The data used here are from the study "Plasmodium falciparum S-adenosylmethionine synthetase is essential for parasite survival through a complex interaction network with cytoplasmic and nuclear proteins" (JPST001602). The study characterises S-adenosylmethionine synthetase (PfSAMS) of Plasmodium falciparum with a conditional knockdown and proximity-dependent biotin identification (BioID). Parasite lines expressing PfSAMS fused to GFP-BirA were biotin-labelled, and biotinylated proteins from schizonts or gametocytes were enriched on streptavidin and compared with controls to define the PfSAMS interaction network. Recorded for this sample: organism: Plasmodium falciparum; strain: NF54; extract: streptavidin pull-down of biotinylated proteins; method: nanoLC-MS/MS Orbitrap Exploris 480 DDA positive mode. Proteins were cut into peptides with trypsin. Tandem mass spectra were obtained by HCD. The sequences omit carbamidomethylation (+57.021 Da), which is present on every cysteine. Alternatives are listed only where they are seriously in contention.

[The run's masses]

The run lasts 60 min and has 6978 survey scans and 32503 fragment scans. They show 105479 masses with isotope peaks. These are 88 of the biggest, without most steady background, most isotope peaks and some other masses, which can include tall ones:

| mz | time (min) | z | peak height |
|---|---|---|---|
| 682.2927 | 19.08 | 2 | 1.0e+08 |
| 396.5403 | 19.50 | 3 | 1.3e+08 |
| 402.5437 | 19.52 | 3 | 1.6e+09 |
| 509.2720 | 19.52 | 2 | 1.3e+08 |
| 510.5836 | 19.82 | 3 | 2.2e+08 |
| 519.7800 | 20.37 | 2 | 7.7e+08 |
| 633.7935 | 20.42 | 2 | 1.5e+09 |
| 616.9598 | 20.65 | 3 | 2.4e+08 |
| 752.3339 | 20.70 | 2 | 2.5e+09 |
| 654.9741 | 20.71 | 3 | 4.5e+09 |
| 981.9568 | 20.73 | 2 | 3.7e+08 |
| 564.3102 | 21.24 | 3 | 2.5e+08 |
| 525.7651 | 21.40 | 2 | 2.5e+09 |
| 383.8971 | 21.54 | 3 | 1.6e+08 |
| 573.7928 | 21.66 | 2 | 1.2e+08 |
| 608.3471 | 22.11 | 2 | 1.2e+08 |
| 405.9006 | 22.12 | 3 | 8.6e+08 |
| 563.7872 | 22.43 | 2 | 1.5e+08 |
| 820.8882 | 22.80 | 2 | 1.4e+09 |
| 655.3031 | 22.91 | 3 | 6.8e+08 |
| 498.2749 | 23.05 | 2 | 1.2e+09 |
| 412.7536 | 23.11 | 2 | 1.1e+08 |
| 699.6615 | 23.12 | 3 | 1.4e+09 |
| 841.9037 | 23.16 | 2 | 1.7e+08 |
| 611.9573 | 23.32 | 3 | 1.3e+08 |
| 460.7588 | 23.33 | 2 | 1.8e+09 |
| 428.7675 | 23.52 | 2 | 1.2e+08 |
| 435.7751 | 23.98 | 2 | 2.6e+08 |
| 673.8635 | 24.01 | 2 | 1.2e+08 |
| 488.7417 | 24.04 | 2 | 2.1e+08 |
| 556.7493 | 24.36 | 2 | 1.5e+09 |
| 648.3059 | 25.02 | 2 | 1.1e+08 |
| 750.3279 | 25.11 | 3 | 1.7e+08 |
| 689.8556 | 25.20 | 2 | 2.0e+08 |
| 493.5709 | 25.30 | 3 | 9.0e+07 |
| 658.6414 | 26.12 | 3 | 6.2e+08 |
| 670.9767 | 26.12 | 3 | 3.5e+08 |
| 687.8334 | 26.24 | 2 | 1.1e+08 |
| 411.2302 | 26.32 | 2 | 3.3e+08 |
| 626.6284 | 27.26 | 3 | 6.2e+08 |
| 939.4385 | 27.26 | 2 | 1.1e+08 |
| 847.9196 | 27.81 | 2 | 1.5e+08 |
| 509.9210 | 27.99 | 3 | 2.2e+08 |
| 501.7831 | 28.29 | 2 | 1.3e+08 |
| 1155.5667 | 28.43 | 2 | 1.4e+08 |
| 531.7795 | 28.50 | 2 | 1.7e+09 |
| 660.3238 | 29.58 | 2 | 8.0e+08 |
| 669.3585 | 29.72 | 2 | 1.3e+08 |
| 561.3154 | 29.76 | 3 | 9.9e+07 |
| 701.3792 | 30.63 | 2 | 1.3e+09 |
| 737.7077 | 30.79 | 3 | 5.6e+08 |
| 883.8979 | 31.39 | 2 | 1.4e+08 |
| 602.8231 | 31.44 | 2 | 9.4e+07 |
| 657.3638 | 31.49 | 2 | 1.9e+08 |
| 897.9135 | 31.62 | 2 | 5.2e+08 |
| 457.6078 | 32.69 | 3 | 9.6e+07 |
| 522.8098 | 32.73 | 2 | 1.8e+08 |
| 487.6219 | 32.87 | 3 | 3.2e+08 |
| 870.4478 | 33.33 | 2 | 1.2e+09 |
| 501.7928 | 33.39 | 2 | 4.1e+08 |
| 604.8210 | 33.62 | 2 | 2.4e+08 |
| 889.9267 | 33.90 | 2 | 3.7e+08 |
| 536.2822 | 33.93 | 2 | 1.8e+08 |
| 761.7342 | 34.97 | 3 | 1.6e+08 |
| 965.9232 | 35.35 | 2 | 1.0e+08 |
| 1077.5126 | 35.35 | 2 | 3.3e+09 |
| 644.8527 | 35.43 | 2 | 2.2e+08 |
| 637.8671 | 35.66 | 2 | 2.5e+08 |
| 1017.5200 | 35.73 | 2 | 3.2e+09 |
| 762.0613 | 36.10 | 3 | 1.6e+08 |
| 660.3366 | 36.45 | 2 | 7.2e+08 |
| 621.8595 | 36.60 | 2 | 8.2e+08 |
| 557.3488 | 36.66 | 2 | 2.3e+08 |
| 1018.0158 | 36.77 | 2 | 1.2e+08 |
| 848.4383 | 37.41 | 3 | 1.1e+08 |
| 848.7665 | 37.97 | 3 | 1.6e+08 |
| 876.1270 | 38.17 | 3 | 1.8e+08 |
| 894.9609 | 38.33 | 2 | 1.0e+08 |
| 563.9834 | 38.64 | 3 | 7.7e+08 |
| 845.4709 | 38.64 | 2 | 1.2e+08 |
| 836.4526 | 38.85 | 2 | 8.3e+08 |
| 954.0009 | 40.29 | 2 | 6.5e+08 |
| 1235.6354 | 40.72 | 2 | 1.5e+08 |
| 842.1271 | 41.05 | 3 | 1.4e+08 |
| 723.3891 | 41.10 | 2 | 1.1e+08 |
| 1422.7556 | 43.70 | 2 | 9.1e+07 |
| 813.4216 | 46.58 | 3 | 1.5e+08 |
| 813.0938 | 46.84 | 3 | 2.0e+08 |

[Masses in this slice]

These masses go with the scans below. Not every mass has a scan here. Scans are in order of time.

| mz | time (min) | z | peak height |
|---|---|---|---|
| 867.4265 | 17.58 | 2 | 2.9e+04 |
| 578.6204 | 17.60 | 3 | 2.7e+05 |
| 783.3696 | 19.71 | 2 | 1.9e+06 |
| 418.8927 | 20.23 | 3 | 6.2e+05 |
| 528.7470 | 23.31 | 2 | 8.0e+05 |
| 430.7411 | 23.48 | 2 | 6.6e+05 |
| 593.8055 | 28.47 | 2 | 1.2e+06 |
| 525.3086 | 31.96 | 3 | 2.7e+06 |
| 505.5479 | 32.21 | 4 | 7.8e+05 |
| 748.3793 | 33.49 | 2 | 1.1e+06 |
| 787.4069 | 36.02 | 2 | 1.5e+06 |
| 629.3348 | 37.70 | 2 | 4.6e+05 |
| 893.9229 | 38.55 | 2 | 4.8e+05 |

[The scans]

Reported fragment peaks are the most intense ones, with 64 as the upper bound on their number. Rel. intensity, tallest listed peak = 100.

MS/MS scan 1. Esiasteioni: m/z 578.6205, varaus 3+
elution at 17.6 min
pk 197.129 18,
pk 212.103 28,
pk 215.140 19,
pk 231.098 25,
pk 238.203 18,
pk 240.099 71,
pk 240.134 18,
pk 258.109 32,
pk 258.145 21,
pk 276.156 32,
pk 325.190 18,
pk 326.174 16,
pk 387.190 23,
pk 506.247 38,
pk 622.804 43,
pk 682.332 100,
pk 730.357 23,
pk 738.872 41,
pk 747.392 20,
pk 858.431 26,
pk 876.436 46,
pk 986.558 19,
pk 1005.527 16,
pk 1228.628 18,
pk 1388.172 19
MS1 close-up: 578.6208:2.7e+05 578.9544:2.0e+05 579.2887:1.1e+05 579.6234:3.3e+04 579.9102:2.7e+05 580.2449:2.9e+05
Peaks accounted for:
- y11^2+, 682.332
- b2-H2O, 240.099
- y7, 876.436
- y10-H2O^2+, 622.804
- y12^2+, 738.872
- y4, 506.247
- b2, 258.109
- y2, 276.156
- b7, 858.431
- internal TE, 231.098
- y6-NH3, 730.357
- y3-H2O, 387.190
- y2-H2O, 258.145
- y6, 747.392
- internal IT, 215.140
- internal IT-H2O, 197.129
- b10, 1228.628
Match: EQITEEKEQITEEK
P(correct): 0.90

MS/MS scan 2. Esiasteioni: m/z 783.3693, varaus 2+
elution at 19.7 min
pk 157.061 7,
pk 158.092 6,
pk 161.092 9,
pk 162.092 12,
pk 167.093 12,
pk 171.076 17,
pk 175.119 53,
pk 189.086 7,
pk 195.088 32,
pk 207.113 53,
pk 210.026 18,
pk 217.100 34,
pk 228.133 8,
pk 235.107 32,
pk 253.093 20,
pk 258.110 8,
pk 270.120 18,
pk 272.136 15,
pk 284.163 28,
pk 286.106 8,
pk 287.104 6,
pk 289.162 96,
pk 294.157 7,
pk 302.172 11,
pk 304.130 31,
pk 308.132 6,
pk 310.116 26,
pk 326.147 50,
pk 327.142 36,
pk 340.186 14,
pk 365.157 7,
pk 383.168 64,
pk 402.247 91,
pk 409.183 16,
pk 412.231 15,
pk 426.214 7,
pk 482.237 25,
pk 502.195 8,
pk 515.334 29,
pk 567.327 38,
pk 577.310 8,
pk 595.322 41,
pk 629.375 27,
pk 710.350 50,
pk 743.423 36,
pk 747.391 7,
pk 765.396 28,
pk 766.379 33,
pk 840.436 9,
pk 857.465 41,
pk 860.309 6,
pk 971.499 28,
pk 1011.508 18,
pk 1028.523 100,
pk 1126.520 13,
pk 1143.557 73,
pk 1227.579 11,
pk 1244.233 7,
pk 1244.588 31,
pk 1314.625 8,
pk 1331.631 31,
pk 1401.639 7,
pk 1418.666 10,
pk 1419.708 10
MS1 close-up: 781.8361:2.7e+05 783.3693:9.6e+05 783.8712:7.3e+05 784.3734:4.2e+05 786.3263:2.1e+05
Peaks accounted for:
- y9, 1028.523
- y2, 289.162
- y3, 402.247
- y10, 1143.557
- a2, 207.113
- y1, 175.119
- y7, 857.465
- y6, 743.423
- b2-H2O, 217.100
- b2, 235.107
- b3-H2O, 304.130
- y12, 1331.631
- y11, 1244.588
- y4, 515.334
- y8, 971.499
- y5, 629.375
- y9-NH3, 1011.508
- internal ST-H2O, 171.076
- y2-NH3, 272.136
- y10-NH3, 1126.520
- y11-NH3, 1227.579
- y13, 1418.666
- y7-NH3, 840.436
- internal ST-CO, 161.092
- internal NI, 228.133
- y12-NH3, 1314.625
- internal ST, 189.086
- y13-NH3, 1401.639
- y1-NH3, 158.092
Match: FSSTDGNNNNIINR
P(correct): 0.99

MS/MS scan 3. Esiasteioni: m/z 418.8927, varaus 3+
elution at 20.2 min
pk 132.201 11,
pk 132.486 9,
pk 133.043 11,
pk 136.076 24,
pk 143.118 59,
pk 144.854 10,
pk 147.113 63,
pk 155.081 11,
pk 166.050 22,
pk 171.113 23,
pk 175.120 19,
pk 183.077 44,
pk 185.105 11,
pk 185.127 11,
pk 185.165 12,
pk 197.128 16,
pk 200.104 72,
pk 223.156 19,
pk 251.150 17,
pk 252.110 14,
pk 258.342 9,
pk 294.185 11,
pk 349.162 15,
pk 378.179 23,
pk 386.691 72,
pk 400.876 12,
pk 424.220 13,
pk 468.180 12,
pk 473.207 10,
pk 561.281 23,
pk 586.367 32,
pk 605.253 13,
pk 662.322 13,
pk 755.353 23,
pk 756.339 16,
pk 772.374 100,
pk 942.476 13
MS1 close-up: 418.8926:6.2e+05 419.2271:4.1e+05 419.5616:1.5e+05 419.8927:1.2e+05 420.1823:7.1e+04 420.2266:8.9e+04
Peaks accounted for:
- y6, 772.374
- y6^2+, 386.691
- b2, 200.104
- y1, 147.113
- internal LG-CO, 143.118
- b2-NH3, 183.077
- imm. Y, 136.076
- y6-NH3^2+, 378.179
- y6-NH3, 755.353
- y4, 561.281
- internal LG, 171.113
- internal PNH, 349.162
- internal NH, 252.110
- y8, 942.476
- y3, 424.220
Match: AQLGLPNHYNK
P(correct): 0.99

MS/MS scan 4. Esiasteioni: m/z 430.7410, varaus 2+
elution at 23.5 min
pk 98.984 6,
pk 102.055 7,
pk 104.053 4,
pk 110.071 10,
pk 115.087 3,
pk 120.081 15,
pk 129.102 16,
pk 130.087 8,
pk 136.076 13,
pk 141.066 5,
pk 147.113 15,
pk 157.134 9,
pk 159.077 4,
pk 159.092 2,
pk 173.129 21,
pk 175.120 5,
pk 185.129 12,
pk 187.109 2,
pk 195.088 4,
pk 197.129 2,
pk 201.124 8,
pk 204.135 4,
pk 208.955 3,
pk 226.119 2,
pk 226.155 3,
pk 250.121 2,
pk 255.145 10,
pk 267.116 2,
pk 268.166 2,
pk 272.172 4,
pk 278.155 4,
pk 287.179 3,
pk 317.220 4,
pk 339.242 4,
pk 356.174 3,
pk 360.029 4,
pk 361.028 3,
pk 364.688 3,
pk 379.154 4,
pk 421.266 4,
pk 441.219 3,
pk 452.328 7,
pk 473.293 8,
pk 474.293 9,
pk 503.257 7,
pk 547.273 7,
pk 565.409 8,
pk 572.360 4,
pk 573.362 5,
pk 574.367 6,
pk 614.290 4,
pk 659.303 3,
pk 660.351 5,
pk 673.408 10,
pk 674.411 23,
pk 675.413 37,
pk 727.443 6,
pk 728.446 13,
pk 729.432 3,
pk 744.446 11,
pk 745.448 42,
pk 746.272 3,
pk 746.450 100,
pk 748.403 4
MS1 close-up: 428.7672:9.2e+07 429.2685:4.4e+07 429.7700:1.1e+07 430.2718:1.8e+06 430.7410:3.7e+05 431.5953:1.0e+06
Peaks accounted for:
- a2, 173.129
- y1-H2O, 129.102
- y1, 147.113
- y1-NH3, 130.087
- b2, 201.124
- y5, 547.273
- y6, 660.351
Match: VTLTPDSK
P(correct): 0.35
Other contenders: none of these, 0.65

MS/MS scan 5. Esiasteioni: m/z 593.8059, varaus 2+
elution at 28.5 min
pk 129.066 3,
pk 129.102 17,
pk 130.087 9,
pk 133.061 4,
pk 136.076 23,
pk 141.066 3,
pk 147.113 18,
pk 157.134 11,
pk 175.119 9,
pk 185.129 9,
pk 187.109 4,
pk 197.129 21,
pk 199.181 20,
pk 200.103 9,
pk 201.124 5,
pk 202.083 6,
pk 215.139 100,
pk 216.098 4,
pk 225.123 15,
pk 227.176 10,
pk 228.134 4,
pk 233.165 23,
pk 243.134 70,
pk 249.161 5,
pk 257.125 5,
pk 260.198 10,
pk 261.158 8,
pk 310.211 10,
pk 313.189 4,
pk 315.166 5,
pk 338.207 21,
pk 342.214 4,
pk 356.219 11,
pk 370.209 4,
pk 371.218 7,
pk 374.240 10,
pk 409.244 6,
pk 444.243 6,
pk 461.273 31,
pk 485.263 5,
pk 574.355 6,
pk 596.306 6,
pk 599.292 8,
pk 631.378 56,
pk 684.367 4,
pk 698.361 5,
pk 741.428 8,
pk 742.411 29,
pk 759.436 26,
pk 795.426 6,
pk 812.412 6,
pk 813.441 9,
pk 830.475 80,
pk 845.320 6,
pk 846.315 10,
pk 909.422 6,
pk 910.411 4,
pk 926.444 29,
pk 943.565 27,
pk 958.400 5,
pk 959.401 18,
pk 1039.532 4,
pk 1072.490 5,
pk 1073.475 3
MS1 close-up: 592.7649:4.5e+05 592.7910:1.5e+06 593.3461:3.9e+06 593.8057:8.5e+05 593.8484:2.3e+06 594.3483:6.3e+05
Peaks accounted for:
- y7, 926.444
- a2, 233.165
- imm. Y, 136.076
- y1, 175.119
- y4, 599.292
- b2, 261.158
- y7-NH3, 909.422
- y6, 812.412
- y5, 698.361
- y8, 1039.532
Match: FINNVNYFR
P(correct): 0.90
Probably co-isolated: ELIAQGISNLK [z=2] - y1 147.113, b2 243.134, y2 260.198, b3 356.219, y3 374.240, y4 461.273, y5 574.355, y6 631.378, y7 759.436, y8 830.475

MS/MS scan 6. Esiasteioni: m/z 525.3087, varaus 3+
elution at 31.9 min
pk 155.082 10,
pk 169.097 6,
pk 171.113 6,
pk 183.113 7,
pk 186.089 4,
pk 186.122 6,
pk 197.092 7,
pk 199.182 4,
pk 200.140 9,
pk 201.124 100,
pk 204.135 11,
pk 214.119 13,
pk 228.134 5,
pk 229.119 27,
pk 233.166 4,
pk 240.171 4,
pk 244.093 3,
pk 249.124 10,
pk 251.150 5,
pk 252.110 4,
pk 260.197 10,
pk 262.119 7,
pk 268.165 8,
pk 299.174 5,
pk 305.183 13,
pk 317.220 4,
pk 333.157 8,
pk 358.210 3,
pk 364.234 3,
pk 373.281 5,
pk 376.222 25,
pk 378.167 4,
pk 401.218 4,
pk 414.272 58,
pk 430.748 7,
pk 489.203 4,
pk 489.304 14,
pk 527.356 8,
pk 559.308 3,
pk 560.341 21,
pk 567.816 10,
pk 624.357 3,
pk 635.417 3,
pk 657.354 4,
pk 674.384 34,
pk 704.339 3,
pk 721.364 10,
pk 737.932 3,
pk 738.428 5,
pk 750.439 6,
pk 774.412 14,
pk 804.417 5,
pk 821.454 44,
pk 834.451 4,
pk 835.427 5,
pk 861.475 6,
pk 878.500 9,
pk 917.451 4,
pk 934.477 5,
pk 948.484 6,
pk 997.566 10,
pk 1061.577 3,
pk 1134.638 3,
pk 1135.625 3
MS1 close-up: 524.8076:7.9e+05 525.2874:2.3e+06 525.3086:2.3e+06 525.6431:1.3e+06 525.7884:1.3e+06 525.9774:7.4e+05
Peaks accounted for:
- y4, 414.272
- b2, 214.119
- y10^2+, 567.816
- y2, 260.197
- y9, 997.566
- internal IPG, 268.165
- y5, 527.356
- b2-NH3, 197.092
- a2, 186.122
- y13^2+ isotope, 738.428
- b8, 934.477
- y3, 317.220
- b8-NH3, 917.451
- y10, 1134.638
- internal LLH, 364.234
- y11^2+, 624.357
- y10-NH3^2+, 559.308
- y13^2+, 737.932
Match: VNLLHNENIIPGIK
P(correct): 0.99

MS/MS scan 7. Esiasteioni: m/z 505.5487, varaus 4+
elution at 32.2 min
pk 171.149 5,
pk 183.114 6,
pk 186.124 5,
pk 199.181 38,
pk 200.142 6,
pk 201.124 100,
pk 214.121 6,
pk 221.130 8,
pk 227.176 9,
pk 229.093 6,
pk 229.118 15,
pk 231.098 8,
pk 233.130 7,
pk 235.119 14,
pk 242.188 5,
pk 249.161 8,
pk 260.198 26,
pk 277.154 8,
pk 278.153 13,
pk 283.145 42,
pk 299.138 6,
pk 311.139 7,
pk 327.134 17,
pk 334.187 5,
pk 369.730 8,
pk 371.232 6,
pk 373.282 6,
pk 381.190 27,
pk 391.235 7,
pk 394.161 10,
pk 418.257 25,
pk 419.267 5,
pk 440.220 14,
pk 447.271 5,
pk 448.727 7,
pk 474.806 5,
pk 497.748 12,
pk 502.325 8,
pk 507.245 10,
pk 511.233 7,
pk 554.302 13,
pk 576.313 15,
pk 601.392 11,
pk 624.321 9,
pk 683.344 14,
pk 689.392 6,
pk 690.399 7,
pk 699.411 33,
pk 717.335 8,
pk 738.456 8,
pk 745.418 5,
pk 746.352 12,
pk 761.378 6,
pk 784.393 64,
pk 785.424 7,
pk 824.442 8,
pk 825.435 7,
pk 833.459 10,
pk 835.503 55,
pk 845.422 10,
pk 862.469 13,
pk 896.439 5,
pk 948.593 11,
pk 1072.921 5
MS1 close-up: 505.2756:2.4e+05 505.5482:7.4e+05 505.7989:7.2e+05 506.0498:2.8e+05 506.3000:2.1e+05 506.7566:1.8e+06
Peaks accounted for:
- y7, 835.503
- a2, 199.181
- y2, 260.198
- y7^2+, 418.257
- internal PHVLE, 576.313
- y5, 601.392
- y8, 948.593
- b2, 227.176
- y6^2+, 369.730
- y14-NH3^2+, 824.442
- y6, 738.456
- y4, 502.325
- y3-H2O, 371.232
- y8^2+, 474.806
- internal PHV, 334.187
- internal VIPH, 447.271
- y2-H2O, 242.188
Match: IIKPYENNVIPHVLEIK
P(correct): 0.90

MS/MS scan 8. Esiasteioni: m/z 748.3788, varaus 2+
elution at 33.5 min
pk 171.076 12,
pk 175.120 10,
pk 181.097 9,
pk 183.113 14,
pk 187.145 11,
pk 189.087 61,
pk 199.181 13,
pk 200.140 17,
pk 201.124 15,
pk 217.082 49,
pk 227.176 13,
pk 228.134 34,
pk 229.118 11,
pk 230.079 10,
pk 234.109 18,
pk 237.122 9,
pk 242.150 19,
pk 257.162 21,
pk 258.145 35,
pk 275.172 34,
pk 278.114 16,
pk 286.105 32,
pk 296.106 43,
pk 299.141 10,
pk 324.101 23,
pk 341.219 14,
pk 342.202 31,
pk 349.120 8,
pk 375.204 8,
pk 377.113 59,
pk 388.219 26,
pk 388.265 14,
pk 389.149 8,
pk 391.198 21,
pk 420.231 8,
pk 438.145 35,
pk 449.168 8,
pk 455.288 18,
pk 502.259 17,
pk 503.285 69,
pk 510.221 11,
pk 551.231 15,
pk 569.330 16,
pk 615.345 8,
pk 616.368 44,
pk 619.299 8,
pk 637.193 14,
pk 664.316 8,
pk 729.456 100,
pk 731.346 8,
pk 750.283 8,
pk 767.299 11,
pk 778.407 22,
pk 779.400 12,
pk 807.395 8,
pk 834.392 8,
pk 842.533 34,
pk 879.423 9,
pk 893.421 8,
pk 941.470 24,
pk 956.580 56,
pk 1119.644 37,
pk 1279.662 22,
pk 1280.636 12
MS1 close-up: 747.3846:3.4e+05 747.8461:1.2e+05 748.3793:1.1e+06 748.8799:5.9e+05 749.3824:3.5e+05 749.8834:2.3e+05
Peaks accounted for:
- y6, 729.456
- y4, 503.285
- a2, 189.087
- b3, 377.113
- y8, 956.580
- b2, 217.082
- y5, 616.368
- internal CY-CO, 296.106
- y9, 1119.644
- internal CYN, 438.145
- y2-NH3, 258.145
- y2, 275.172
- y7, 842.533
- internal NI, 228.134
- internal LID, 342.202
- internal CY, 324.101
- y10, 1279.662
- y2-H2O, 257.162
- internal YNI, 391.198
- internal IQ, 242.150
- internal ILID, 455.288
- internal NI-CO, 200.140
- internal YN, 278.114
- internal CYNI, 551.231
- internal ID-CO, 201.124
- internal NIL, 341.219
- b5-NH3, 637.193
- internal IL, 227.176
- internal IL-CO, 199.181
- internal ID, 229.118
- b6, 767.299
- a3, 349.120
- b6-NH3, 750.283
Match: SECYNILIDIQK
P(correct): 0.99

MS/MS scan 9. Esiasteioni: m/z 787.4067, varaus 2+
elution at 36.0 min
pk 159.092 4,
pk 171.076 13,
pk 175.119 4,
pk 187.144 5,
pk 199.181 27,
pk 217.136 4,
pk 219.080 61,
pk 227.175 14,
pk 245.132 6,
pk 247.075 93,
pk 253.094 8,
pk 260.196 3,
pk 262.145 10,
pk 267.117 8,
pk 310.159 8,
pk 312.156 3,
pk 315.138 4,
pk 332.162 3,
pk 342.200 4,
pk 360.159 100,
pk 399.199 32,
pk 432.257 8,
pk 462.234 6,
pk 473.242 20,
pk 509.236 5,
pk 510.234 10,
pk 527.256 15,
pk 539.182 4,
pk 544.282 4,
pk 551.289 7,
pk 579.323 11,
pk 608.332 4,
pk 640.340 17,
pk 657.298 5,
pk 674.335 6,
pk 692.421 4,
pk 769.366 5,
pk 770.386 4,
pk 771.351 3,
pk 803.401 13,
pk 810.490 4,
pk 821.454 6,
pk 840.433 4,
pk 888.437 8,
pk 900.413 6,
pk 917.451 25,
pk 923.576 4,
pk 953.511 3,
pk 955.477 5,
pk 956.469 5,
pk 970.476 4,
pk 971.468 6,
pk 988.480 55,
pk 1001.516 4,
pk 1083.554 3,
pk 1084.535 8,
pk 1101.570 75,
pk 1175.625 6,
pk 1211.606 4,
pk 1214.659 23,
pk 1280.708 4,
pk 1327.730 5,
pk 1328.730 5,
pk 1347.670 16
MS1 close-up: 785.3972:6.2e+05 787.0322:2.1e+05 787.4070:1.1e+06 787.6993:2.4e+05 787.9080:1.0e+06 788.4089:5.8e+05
Peaks accounted for:
- b3, 360.159
- b2, 247.075
- y9, 1101.570
- a2, 219.080
- y8, 988.480
- y3, 399.199
- internal LI-CO, 199.181
- y7, 917.451
- y10, 1214.659
- b4, 473.242
- y5, 640.340
- y4, 527.256
- internal LI, 227.175
- y6, 803.401
- y4-NH3, 510.234
- internal HD, 253.094
- y9-NH3, 1084.535
- y9^2+, 551.289
- y8-NH3, 971.468
- internal ML, 245.132
- y7-NH3, 900.413
- internal LANY, 462.234
- b10, 1175.625
- y11 isotope, 1328.730
- y11, 1327.730
- y8-H2O, 970.476
- internal ML-CO, 217.136
- y9-H2O, 1083.554
- a3, 332.162
Match: DMLILANYLQHDK
P(correct): 0.99

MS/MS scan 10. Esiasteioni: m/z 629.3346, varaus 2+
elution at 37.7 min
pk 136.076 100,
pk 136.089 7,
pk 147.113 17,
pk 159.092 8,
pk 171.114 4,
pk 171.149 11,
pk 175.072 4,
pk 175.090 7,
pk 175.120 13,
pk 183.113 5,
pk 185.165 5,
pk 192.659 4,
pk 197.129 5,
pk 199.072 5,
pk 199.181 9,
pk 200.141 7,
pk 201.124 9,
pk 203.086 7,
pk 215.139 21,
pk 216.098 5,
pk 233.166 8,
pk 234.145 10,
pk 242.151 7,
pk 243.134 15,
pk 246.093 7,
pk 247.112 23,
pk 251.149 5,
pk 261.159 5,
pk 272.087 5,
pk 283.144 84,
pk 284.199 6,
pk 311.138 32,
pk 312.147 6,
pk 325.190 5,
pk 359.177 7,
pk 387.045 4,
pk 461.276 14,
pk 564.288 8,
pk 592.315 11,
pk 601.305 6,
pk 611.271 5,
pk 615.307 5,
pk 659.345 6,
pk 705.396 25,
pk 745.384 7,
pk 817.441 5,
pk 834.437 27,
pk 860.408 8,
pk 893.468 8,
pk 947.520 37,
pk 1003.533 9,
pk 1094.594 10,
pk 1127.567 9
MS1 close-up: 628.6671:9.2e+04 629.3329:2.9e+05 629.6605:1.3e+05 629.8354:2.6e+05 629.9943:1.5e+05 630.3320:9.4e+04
Peaks accounted for:
- imm. Y, 136.076
- a2, 283.144
- y8, 947.520
- b2, 311.138
- y7, 834.437
- y6, 705.396
- internal IE-CO, 215.139
- y1, 147.113
- internal IE, 243.134
- y4, 461.276
- y5, 592.315
- y2, 234.145
- y9, 1094.594
- internal LS, 201.124
- internal FI-CO, 233.166
- internal LMN, 359.177
- internal LS-H2O, 183.113
- internal FI, 261.159
Match: YFIELMNLSK
P(correct): 0.99

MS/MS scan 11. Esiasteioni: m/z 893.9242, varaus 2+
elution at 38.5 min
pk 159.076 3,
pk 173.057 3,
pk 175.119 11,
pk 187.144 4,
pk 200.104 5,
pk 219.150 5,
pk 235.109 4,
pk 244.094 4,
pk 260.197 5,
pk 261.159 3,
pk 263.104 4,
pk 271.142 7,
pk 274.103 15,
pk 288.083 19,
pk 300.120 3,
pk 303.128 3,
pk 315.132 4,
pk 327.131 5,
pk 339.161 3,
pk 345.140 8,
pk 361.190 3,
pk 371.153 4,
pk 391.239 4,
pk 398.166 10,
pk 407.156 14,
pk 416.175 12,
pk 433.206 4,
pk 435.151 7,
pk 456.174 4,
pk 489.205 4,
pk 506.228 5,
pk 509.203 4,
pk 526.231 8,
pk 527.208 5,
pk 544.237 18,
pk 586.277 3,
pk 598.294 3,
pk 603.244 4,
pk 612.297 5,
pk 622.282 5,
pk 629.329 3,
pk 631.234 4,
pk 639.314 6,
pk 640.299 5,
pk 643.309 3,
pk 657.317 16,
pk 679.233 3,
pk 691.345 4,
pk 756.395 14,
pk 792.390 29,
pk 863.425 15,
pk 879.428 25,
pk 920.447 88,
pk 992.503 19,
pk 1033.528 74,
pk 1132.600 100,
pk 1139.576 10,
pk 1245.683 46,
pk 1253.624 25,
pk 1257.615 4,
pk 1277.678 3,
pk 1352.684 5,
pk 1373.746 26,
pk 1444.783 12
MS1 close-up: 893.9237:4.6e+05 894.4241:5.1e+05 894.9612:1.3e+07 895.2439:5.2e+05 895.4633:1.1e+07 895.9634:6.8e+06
Peaks accounted for:
- y7, 792.390
- y11, 1253.624
- y8, 879.428
- b3, 288.083
- y9, 992.503
- a4, 407.156
- y10, 1139.576
- b4, 435.151
- y2, 260.197
- y12, 1352.684
- y6, 691.345
- b6-NH3, 631.234
- y3, 391.239
- b2, 173.057
- internal STN, 303.128
- internal FVN, 361.190
Match: GDDFVNFLSTNGEMLK
P(correct): 0.99

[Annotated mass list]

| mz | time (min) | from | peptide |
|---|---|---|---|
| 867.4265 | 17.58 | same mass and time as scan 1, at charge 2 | EQITEEKEQITEEK |
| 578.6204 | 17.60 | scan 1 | EQITEEKEQITEEK |
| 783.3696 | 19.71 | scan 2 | FSSTDGNNNNIINR |
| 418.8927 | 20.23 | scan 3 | AQLGLPNHYNK |
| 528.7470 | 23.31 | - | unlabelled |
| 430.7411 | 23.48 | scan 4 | VTLTPDSK (only a guess) |
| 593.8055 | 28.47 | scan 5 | FINNVNYFR |
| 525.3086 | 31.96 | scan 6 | VNLLHNENIIPGIK |
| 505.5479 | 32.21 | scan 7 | IIKPYENNVIPHVLEIK |
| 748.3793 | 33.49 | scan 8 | SECYNILIDIQK |
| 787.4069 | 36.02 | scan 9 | DMLILANYLQHDK |
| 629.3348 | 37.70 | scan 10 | YFIELMNLSK |
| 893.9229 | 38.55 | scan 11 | GDDFVNFLSTNGEMLK |